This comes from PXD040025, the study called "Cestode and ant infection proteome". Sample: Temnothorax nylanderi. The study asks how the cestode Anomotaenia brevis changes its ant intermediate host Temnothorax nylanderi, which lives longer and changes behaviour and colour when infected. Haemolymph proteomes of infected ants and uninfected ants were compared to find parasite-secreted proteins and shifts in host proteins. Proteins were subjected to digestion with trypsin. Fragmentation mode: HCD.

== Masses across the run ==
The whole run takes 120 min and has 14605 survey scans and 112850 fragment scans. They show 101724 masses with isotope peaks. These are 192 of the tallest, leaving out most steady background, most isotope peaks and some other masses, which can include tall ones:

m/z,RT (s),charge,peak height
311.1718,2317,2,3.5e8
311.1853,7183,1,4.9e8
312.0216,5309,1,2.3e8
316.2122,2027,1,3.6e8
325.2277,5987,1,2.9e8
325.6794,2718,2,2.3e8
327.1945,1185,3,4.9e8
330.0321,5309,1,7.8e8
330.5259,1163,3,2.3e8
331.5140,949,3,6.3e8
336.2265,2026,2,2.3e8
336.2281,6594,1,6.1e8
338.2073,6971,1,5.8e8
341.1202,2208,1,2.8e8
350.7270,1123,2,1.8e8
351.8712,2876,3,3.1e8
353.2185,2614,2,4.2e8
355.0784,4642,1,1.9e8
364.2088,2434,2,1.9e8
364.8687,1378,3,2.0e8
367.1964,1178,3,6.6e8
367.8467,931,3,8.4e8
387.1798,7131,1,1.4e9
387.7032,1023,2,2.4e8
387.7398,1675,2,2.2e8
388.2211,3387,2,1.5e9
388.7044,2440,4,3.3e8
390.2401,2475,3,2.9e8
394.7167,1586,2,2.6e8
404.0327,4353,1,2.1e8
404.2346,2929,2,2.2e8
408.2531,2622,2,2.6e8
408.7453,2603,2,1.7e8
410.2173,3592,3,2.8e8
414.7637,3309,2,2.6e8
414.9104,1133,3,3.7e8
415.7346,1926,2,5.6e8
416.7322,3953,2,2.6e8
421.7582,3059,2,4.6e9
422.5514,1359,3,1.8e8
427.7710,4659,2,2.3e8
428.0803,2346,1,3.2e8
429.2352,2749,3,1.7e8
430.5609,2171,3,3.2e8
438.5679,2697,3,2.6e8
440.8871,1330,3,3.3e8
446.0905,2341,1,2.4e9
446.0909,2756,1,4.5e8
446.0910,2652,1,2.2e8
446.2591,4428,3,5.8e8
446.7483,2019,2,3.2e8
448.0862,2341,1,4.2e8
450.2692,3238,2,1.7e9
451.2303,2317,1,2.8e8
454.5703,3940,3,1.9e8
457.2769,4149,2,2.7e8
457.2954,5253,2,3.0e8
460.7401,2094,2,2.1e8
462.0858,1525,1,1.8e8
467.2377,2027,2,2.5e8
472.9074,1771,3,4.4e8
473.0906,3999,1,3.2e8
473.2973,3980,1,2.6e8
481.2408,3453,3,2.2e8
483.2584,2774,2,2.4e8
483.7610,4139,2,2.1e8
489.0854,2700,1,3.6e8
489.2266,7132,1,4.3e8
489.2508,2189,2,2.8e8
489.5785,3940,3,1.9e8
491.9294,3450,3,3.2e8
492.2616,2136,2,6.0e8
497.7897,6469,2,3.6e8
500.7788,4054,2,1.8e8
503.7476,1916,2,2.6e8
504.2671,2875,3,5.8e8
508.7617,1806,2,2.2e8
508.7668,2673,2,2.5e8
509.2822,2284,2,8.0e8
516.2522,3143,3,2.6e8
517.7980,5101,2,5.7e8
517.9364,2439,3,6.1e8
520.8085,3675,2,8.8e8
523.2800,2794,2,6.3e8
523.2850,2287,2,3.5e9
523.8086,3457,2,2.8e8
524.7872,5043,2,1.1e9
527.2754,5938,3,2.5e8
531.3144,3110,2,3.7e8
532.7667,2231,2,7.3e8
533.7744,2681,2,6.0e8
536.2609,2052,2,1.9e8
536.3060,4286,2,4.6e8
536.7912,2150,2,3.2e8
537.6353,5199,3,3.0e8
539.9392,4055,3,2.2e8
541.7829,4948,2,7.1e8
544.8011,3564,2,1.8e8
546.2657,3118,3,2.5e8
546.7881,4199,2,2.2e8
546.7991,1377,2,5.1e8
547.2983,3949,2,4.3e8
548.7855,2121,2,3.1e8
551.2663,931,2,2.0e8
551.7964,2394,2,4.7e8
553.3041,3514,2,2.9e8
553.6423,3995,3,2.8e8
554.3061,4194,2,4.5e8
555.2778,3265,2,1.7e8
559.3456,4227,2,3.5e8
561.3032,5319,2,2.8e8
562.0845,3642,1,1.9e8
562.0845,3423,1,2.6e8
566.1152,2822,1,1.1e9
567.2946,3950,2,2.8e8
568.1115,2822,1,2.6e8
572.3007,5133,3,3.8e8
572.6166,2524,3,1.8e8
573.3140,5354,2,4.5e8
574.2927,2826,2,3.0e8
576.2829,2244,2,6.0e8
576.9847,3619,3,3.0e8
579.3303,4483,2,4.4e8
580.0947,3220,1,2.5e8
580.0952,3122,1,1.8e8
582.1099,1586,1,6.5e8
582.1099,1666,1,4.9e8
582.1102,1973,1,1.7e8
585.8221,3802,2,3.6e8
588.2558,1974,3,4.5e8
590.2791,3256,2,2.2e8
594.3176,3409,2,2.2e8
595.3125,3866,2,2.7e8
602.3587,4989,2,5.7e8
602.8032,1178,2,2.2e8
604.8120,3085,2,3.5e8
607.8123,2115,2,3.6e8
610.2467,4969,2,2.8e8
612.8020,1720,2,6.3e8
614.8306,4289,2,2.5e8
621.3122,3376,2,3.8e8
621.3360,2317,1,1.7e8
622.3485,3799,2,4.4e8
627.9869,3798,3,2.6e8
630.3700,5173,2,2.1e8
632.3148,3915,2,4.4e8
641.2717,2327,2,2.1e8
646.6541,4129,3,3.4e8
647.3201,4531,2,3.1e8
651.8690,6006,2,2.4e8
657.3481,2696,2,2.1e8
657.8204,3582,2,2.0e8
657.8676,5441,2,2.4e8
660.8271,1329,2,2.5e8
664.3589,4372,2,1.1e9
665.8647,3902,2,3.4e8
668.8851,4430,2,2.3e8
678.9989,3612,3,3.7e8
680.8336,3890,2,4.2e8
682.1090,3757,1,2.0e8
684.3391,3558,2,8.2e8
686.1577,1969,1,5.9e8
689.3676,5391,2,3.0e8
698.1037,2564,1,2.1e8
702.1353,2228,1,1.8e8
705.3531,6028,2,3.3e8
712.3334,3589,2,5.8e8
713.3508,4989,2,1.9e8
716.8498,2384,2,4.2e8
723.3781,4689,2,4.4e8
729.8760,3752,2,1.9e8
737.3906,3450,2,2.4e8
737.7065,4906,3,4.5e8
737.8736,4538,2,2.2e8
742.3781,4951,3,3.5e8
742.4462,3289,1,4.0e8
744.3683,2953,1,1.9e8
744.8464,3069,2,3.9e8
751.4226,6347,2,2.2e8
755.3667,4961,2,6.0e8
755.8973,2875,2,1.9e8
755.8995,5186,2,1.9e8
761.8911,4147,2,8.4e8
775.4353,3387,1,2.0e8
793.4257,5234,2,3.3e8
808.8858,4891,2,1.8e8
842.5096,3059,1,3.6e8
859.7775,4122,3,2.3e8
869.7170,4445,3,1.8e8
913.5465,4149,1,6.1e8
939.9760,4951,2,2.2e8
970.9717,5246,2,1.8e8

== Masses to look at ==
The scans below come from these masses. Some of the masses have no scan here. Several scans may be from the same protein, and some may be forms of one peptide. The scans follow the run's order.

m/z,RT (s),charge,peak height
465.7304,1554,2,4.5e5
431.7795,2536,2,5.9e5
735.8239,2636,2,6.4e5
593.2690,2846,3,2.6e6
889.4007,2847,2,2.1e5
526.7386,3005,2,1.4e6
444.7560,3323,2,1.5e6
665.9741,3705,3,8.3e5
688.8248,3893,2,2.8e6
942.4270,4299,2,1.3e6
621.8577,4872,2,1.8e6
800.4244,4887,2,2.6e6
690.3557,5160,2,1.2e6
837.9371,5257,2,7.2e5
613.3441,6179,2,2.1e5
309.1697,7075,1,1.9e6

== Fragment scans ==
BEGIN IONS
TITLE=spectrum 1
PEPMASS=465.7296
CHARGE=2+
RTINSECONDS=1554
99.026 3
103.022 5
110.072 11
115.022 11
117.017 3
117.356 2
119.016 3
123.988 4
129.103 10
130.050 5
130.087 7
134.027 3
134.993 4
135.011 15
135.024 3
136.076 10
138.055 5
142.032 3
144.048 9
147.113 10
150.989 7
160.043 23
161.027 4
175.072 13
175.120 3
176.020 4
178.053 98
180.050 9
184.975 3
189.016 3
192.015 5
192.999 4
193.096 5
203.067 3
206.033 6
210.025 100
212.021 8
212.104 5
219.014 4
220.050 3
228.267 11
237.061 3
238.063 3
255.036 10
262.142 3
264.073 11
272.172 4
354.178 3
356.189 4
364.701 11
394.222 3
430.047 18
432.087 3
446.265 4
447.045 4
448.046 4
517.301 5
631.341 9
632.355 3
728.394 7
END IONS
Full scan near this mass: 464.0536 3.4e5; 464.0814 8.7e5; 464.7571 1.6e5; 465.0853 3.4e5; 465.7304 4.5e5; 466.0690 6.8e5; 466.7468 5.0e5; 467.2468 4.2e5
Peptide call: DSPNAALDK (0.90)
From: Glutamine synthetase (LOC112462148, A0A6J1QM70, Temnothorax curvispinosus)
Identified fragments: y1-H2O (129.103), y1-NH3 (130.087), y1 (147.113), a2 (175.072), b2 (203.067), y2 (262.142), y7-NH3^2+ (356.189), y7^2+ (364.701), y4 (446.265), y5 (517.301), y6 (631.341), y7 (728.394)

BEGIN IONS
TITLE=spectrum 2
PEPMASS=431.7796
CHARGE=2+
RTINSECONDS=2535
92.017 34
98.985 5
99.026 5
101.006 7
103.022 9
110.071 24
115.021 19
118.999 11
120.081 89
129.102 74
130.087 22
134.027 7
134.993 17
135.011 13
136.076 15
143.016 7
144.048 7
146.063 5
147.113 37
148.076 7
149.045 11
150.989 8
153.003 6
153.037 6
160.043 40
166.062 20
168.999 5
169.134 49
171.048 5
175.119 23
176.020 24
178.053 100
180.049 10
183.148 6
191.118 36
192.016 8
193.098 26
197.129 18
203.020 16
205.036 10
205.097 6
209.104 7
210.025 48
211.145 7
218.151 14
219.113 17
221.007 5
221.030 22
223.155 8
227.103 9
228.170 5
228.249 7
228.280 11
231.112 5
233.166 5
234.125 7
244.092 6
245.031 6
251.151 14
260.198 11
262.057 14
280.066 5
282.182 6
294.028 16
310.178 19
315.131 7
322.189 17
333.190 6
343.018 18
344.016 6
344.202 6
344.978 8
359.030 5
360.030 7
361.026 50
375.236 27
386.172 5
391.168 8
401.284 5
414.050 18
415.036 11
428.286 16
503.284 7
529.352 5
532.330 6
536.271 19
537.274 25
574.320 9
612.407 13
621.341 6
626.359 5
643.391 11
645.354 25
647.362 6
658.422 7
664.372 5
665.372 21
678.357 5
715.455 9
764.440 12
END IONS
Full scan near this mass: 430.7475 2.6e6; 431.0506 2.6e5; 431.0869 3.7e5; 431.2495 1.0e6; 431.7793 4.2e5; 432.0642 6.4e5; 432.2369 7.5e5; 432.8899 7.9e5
Peptide call: IHALPIAK (0.90)
From: 26S protease regulatory subunit S10B (DBV15_08511, A0A4S2K613, Temnothorax longispinosus)
Identified fragments: imm(H) (110.071), y1-H2O (129.102), y1-NH3 (130.087), y1 (147.113), y2 (218.151), a2 (223.155), b2 (251.151), b3 (322.189), y7^2+ (375.236), y4 (428.286), b5 (532.330), y6 (612.407)

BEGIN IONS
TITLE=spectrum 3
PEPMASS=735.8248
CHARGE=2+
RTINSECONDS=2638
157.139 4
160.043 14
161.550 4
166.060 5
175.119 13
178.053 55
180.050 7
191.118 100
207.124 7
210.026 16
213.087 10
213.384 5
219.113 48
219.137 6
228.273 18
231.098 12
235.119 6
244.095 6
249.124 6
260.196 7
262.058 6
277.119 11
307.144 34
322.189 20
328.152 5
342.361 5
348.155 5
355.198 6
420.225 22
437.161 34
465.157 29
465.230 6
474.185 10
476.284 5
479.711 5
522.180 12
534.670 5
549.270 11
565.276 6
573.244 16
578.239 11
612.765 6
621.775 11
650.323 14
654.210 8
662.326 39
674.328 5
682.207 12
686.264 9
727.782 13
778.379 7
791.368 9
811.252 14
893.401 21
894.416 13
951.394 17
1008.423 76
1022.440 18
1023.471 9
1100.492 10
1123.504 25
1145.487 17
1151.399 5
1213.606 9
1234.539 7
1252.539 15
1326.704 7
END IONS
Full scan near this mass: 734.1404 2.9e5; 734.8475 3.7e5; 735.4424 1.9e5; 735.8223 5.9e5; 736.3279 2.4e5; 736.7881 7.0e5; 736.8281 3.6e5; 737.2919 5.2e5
Peptide call: AFETEDQTEIC[Carbamidomethyl]K (0.99)
From: Ribosome maturation protein SBDS (LOC112457578, A0A6J1Q2U8, Temnothorax curvispinosus)
Identified fragments: a2 (191.118), b2 (219.113), y2 (307.144), b3 (348.155), y3 (420.225), internal TEDQ (474.185), y4 (549.270), b5 (578.239), y5 (650.323), y6 (778.379), y7 (893.401), y8 (1022.440), y9 (1123.504), y10-H2O (1234.539), y10 (1252.539)

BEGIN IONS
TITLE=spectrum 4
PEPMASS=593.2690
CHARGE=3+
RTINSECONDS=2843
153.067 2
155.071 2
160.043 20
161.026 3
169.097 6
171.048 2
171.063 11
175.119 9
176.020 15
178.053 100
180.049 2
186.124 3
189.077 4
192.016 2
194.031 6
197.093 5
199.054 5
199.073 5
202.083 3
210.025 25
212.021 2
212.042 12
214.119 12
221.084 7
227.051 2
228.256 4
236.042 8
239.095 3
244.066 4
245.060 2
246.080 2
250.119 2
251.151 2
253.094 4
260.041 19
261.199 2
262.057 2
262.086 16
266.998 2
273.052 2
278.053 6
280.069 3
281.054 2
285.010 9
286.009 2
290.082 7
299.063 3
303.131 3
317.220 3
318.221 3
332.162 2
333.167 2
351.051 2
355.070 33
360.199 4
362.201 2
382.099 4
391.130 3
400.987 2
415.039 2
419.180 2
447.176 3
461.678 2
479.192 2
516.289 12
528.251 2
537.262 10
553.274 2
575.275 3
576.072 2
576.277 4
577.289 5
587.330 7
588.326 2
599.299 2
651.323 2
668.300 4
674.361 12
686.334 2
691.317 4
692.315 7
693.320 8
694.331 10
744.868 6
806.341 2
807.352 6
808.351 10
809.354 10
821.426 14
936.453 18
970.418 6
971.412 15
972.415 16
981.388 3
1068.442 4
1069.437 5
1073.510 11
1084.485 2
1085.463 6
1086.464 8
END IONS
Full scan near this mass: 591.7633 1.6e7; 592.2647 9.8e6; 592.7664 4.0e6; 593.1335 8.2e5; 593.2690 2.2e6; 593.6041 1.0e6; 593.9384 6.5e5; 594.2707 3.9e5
Peptide call: C[Carbamidomethyl]ETSNIHDFSAGVANR (0.99)
From: Glutamine synthetase (LOC112462148, A0A6J1QM70, Temnothorax curvispinosus)
Identified fragments: y1 (175.119), a2 (262.086), b2 (290.082), internal TSN (303.131), y3 (360.199), b3 (391.130), b8^2+ (479.192), y5 (516.289), y10-H2O^2+ (528.251), y10^2+ (537.262), y6 (587.330), y7 (674.361), y13^2+ (694.331), y14^2+ (744.868), y8 (821.426), y9 (936.453), y10 (1073.510)

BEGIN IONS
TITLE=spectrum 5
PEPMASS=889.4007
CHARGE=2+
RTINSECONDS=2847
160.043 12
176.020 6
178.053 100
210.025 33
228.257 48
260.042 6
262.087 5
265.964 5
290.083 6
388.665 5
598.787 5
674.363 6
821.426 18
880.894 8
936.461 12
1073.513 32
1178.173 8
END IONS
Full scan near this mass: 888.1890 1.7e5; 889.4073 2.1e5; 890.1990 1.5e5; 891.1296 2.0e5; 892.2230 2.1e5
The same neutral mass as scan 4, at another charge and at about the same time. Recurring here: scan 4's b2, y7, y8, y9 and y10.
Peptide call: C[Carbamidomethyl]ETSNIHDFSAGVANR (0.90)
From: Glutamine synthetase (LOC112462148, A0A6J1QM70, Temnothorax curvispinosus)
Identified fragments: a2 (262.087), b2 (290.083), y7 (674.363), y8 (821.426), prec-NH3^2+ (880.894), y9 (936.461), y10 (1073.513)

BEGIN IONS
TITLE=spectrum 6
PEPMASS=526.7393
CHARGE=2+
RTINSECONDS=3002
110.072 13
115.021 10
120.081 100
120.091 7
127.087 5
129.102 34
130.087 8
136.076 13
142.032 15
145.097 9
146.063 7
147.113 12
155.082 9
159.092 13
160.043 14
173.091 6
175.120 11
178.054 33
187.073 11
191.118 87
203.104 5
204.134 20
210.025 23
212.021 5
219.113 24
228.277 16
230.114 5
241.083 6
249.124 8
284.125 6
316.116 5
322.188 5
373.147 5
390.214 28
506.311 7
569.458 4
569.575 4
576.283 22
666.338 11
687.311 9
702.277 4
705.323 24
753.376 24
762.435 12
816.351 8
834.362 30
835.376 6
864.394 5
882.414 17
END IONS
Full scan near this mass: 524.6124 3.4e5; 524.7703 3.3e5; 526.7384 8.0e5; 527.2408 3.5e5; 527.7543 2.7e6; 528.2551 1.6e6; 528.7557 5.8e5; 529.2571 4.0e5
Peptide call: AFEEGEWGK (0.99)
From: 10-formyltetrahydrofolate dehydrogenase (LOC112458955, A0A6J1QA64, Temnothorax curvispinosus)
Identified fragments: imm(F) (120.081), y1-H2O (129.102), y1-NH3 (130.087), y1 (147.113), imm(W) (159.092), internal EG (187.073), a2 (191.118), y2 (204.134), b2 (219.113), internal EEG (316.116), y3 (390.214), y5 (576.283), y6-H2O (687.311), y6 (705.323), y7-H2O (816.351), y7 (834.362)

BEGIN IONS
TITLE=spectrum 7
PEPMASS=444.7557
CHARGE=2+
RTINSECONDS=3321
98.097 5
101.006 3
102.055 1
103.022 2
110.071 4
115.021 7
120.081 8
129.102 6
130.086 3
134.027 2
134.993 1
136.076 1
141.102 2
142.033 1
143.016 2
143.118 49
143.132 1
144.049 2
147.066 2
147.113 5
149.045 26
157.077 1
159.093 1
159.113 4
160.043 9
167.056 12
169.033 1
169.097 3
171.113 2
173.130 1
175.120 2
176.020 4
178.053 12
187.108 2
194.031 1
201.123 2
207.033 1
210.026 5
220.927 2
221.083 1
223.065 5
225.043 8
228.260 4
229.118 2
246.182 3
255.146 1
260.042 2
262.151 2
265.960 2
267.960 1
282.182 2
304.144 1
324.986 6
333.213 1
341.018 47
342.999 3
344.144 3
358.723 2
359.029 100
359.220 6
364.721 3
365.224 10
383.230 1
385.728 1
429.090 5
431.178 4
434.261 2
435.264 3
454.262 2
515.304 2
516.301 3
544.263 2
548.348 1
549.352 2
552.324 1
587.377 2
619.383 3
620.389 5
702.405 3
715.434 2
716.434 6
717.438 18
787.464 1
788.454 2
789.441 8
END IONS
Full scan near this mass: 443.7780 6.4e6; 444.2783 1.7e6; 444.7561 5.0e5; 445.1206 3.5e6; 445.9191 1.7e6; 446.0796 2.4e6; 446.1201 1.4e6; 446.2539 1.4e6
Peptide call: VSDLDIVK (0.90)
From: Neuronal acetylcholine receptor subunit alpha-5-like (LOC112462202, A0A6J1QM99, Temnothorax curvispinosus)
Identified fragments: y1-H2O (129.102), y1-NH3 (130.086), y1 (147.113), a2 (159.113), b2-H2O (169.097), b2 (187.108), y2 (246.182), y5 (587.377), y6 (702.405), y7 (789.441)

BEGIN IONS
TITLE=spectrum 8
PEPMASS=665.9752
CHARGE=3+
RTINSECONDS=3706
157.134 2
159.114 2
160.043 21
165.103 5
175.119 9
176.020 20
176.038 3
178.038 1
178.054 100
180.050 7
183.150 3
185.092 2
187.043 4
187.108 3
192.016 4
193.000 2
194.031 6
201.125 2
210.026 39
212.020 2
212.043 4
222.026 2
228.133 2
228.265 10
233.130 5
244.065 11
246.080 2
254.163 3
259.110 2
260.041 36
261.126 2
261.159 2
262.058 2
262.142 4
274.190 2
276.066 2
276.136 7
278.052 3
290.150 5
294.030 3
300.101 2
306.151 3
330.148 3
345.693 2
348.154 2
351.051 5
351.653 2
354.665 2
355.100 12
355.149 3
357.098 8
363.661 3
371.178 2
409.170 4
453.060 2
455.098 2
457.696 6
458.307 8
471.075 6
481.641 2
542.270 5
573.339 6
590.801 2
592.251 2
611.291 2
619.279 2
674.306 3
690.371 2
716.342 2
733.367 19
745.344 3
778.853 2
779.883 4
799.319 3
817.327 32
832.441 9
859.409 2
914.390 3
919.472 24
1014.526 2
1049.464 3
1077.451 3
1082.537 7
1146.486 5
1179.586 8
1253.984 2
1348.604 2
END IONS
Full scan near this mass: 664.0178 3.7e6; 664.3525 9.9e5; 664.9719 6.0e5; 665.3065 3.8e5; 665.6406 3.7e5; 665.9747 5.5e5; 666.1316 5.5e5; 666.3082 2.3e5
Peptide call: RPSSNC[Carbamidomethyl]DPYSVC[Carbamidomethyl]DALVR (0.99)
From: Glutamine synthetase (LOC112462148, A0A6J1QM70, Temnothorax curvispinosus)
Identified fragments: y1 (175.119), b2 (254.163), y2 (274.190), b6^2+ (351.653), b7^2+ (409.170), b8^2+ (457.696), y4 (458.307), b5 (542.270), y5 (573.339), y6-NH3 (716.342), y6 (733.367), b7-H2O (799.319), b7 (817.327), y7 (832.441), b8 (914.390), y8 (919.472), b9 (1077.451), y9 (1082.537), b10-H2O (1146.486), y10 (1179.586)

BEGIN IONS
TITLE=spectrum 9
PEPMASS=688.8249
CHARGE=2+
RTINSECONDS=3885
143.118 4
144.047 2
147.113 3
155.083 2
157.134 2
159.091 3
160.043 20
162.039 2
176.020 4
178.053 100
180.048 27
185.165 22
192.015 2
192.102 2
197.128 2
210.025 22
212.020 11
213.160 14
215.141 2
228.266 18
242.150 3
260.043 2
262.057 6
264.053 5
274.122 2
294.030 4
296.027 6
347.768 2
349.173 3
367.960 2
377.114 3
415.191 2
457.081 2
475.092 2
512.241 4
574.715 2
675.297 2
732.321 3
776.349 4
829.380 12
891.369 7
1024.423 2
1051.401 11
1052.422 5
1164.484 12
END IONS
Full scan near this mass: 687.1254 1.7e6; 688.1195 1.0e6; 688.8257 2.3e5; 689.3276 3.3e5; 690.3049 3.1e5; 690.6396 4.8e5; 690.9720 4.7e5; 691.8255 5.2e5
Peptide call: LVLC[Carbamidomethyl]DTYYSDK (0.99)
From: Glutamine synthetase (LOC112462148, A0A6J1QM70, Temnothorax curvispinosus)
Identified fragments: y1 (147.113), a2 (185.165), b2 (213.160), y3 (349.173), internal C[Carbamidomethyl]DT (377.114), y4 (512.241), y5 (675.297), y6 (776.349), y7 (891.369), y8 (1051.401), y9 (1164.484)

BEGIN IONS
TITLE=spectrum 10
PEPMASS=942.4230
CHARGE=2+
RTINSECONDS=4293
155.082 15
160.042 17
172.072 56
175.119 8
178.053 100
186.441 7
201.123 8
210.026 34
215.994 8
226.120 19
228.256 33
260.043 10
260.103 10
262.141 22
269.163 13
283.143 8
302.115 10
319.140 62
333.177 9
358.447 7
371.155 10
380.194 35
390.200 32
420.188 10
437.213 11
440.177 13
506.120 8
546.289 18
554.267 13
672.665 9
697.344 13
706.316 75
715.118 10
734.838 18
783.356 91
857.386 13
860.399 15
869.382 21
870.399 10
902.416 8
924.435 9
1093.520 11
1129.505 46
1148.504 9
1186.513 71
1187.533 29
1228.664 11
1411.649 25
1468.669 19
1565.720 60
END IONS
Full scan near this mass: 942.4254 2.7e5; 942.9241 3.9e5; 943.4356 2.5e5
Peptide call: NGFPGPQGPYYC[Carbamidomethyl]GVGADK (0.99)
From: Glutamine synthetase (LOC112462148, A0A6J1QM70, Temnothorax curvispinosus)
Identified fragments: internal PG (155.082), b2 (172.072), internal PQ (226.120), y2 (262.141), internal GPQ (283.143), b3-NH3 (302.115), b3 (319.140), y3 (333.177), internal PGPQ (380.194), y4 (390.200), internal PGPQG (437.213), y6 (546.289), y7 (706.316), y14^2+ (734.838), y15^2+ (783.356), y8 (869.382), y10 (1129.505), y11 (1186.513), y13 (1411.649), y14 (1468.669), y15 (1565.720)

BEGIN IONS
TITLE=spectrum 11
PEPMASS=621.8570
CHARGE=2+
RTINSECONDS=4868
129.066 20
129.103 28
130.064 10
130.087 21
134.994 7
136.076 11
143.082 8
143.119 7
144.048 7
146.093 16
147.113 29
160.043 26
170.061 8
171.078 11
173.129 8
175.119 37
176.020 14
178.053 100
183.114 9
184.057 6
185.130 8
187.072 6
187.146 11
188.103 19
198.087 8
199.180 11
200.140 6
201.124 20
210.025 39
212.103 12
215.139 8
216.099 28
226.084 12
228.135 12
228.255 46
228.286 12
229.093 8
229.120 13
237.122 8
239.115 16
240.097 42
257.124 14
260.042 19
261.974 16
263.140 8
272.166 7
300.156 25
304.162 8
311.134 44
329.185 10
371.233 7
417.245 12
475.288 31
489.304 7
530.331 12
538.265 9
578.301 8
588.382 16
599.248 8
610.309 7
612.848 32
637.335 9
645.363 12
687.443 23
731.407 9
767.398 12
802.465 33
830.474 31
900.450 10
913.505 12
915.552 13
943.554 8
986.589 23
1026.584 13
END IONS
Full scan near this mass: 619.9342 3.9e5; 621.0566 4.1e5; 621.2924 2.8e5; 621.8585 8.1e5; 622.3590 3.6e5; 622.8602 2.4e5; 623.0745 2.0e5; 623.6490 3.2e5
Peptide call: QQALDVISQLK (0.99)
From: Ribosome maturation protein SBDS (LOC112457578, A0A6J1Q2U8, Temnothorax curvispinosus)
Identified fragments: y1-H2O (129.103), y1-NH3 (130.087), y1 (147.113), b2-H2O (239.115), b2-NH3 (240.097), b2 (257.124), internal ALD (300.156), b3-NH3 (311.134), internal ISQ (329.185), y3-NH3 (371.233), y4 (475.288), b5-H2O (538.265), y5 (588.382), prec-H2O^2+ (612.848), b6-H2O (637.335), y6 (687.443), y7 (802.465), y8 (915.552), y9 (986.589)

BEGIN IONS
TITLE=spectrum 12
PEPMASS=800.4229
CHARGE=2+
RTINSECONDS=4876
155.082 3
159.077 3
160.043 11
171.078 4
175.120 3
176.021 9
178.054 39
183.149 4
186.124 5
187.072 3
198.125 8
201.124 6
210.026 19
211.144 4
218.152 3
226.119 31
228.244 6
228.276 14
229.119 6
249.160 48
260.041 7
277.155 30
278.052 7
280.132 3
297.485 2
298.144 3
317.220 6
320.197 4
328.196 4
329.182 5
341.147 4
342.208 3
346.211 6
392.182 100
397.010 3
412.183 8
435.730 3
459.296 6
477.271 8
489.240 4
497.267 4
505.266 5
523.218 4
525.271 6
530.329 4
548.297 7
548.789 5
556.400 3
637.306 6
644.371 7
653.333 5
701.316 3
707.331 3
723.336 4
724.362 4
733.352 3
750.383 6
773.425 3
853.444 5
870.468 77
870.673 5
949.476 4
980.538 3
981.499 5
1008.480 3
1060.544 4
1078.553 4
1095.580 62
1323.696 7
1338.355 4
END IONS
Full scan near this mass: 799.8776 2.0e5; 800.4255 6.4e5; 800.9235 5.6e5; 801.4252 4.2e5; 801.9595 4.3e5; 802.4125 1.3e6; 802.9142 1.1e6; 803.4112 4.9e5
Peptide call: YLDLPQPENAIQAK (0.99)
From: Glutamine synthetase (LOC112462148, A0A6J1QM70, Temnothorax curvispinosus)
Identified fragments: internal LP-CO (183.149), internal PQ-CO (198.125), y2-NH3 (201.124), internal LP (211.144), y2 (218.152), internal PQ (226.119), internal LD (229.119), a2 (249.160), b2 (277.155), y3-H2O (328.196), y3-NH3 (329.182), internal PEN (341.147), y3 (346.211), b3 (392.182), internal PENA (412.183), y8^2+ (435.730), y4 (459.296), a4 (477.271), b4 (505.266), internal PENAI (525.271), y5 (530.329), y10^2+ (548.297), y6 (644.371), y12-H2O^2+ (653.333), y7 (773.425), y8-NH3 (853.444), y8 (870.468), y9-NH3 (981.499), y10-NH3 (1078.553), y10 (1095.580), y12 (1323.696)

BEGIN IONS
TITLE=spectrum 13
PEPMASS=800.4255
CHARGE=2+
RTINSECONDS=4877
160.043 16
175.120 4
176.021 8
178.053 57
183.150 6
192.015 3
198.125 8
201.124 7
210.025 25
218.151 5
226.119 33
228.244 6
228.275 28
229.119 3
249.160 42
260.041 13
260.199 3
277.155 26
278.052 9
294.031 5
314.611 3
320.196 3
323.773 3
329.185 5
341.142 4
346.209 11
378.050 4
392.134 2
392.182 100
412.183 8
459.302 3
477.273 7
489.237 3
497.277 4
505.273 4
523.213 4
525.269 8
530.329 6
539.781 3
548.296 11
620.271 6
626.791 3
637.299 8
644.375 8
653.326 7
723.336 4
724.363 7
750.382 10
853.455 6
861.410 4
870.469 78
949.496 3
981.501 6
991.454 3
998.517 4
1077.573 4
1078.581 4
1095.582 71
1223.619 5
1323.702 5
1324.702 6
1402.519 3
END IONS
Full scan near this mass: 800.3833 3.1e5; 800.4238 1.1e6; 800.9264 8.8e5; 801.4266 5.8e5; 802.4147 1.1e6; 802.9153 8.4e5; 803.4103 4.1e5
Same precursor as scan 12 and at about the same time. The peaks in common include scan 12's y3, y4, y5, y6, y8, y10, y10^2+ and y12.
Peptide call: YLDLPQPENAIQAK (0.99)
From: Glutamine synthetase (LOC112462148, A0A6J1QM70, Temnothorax curvispinosus)
Identified fragments: internal PQ-CO (198.125), y2-NH3 (201.124), y2 (218.151), internal PQ (226.119), internal LD (229.119), a2 (249.160), b2 (277.155), y3-NH3 (329.185), y3 (346.209), b3 (392.182), internal PENA (412.183), y4 (459.302), a4 (477.273), b4 (505.273), internal PENAI (525.269), y5 (530.329), y10-NH3^2+ (539.781), y10^2+ (548.296), internal PQPENA (637.299), y6 (644.375), internal PENAIQ (653.326), y8-NH3 (853.455), y8 (870.469), y9-NH3 (981.501), y9 (998.517), y10-H2O (1077.573), y10-H2O iso1 (1078.581), y10 (1095.582), y12 (1323.702), y12 iso1 (1324.702)

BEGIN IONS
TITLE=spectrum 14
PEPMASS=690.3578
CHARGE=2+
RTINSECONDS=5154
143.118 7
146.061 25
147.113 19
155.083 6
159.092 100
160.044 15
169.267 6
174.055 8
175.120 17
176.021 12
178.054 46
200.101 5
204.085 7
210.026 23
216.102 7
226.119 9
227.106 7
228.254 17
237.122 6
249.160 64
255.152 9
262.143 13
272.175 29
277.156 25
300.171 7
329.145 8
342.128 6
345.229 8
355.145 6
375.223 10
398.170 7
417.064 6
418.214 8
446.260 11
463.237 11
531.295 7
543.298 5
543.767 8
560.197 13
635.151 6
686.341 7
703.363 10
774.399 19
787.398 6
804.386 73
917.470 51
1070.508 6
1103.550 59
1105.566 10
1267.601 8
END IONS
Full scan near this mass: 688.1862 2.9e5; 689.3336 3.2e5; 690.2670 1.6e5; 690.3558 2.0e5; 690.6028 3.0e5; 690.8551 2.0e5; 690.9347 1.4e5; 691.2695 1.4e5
Peptide call: YIWIDGTGEGLR (0.65)
From: Glutamine synthetase (LOC112462148, A0A6J1QM70, Temnothorax curvispinosus), if the peptide is right
Identified fragments: imm(W) (159.092), y1 (175.120), a2 (249.160), internal IW-CO (272.175), b2 (277.156), internal IW (300.171), y3 (345.229), b3 (463.237), y5 (531.295), y10-NH3^2+ (543.767), y8 (804.386), y9 (917.470), y10 (1103.550)

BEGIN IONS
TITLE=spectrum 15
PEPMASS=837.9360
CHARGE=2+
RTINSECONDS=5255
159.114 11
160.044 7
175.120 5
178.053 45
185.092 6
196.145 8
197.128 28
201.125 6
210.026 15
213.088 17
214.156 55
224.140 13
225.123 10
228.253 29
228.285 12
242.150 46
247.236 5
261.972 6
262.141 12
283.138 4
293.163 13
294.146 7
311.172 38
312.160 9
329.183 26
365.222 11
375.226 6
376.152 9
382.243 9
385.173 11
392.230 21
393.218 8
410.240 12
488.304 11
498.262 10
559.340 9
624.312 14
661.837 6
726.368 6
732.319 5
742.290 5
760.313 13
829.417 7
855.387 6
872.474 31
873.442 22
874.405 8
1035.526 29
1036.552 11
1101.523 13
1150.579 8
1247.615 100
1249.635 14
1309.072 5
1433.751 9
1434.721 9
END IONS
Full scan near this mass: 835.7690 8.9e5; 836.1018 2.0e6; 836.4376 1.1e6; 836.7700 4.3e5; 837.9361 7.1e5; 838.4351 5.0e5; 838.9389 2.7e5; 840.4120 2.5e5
Peptide call: QLSVPDYPSEAILDK (0.99)
From: Glyoxalase domain-containing protein 4 (LOC112457444, A0A6J1Q3N0, Temnothorax curvispinosus)
Identified fragments: internal PS (185.092), internal VP (197.128), internal LS (201.125), internal PD (213.088), a2 (214.156), b2-H2O (224.140), b2-NH3 (225.123), b2 (242.150), y2 (262.141), b3-H2O (311.172), b3-NH3 (312.160), b3 (329.183), y3 (375.226), internal PDY (376.152), internal PSEA (385.173), b4-H2O (410.240), y4 (488.304), y5 (559.340), y11^2+ (624.312), prec-NH3^2+ (829.417), y8 (872.474), y9 (1035.526), y10 (1150.579), y11 (1247.615)

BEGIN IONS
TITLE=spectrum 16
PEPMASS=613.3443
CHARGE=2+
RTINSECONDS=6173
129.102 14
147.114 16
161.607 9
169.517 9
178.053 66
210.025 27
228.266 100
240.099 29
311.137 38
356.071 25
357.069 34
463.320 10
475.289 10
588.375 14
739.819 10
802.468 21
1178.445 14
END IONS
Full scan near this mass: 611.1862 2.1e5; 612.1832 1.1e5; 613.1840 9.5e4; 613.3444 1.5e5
Relative to scan 11, the neutral mass is about 17.03 Da lighter. Recurring here: scan 11's y1, y4, y5 and y7. Moved by the same mass: that scan's b2 to 240.099.
Peptide call: [Gln->pyro-Glu]-QQALDVISQLK (0.99)
From: Ribosome maturation protein SBDS (LOC112457578, A0A6J1Q2U8, Temnothorax curvispinosus)
Identified fragments: y1-H2O (129.102), y1 (147.114), b2 (240.099), b3 (311.137), y4 (475.289), y5 (588.375), y7 (802.468)

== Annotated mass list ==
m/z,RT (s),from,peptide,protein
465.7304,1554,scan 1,DSPNAALDK,Glutamine synthetase (A0A6J1QM70)
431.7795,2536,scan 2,IHALPIAK,26S protease regulatory subunit S10B (A0A4S2K613)
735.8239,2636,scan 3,AFETEDQTEIC[Carbamidomethyl]K,Ribosome maturation protein SBDS (A0A6J1Q2U8)
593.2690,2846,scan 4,C[Carbamidomethyl]ETSNIHDFSAGVANR,Glutamine synthetase (A0A6J1QM70)
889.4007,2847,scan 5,C[Carbamidomethyl]ETSNIHDFSAGVANR,Glutamine synthetase (A0A6J1QM70)
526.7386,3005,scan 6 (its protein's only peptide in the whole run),AFEEGEWGK,10-formyltetrahydrofolate dehydrogenase (A0A6J1QA64) (rests on one peptide)
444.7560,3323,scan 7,VSDLDIVK,Neuronal acetylcholine receptor subunit alpha-5-like (A0A6J1QM99)
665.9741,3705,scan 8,RPSSNC[Carbamidomethyl]DPYSVC[Carbamidomethyl]DALVR,Glutamine synthetase (A0A6J1QM70)
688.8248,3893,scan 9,LVLC[Carbamidomethyl]DTYYSDK,Glutamine synthetase (A0A6J1QM70)
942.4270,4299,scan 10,NGFPGPQGPYYC[Carbamidomethyl]GVGADK,Glutamine synthetase (A0A6J1QM70)
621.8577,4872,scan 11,QQALDVISQLK,Ribosome maturation protein SBDS (A0A6J1Q2U8)
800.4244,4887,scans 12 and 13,YLDLPQPENAIQAK,Glutamine synthetase (A0A6J1QM70)
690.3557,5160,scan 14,YIWIDGTGEGLR (uncertain),"Glutamine synthetase (A0A6J1QM70), if the peptide is right"
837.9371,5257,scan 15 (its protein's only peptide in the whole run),QLSVPDYPSEAILDK,Glyoxalase domain-containing protein 4 (A0A6J1Q3N0) (rests on one peptide)
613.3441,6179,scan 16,[Gln->pyro-Glu]-QQALDVISQLK,Ribosome maturation protein SBDS (A0A6J1Q2U8)
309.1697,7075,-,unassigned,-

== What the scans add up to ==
- Scans 1, 4, 5, 8, 9, 10, 12 and 13: 6 peptides of Glutamine synthetase (LOC112462148, A0A6J1QM70, Temnothorax curvispinosus). These scans cover residues 8-16, 22-35, 102-112, 158-175, 310-325 and 347-363 of its 369 residues. Scan 14 may belong here too.
- Scans 3, 11 and 16: 2 peptides of Ribosome maturation protein SBDS (LOC112457578, A0A6J1Q2U8, Temnothorax curvispinosus). These scans cover residues 75-86 and 154-164 of its 253 residues.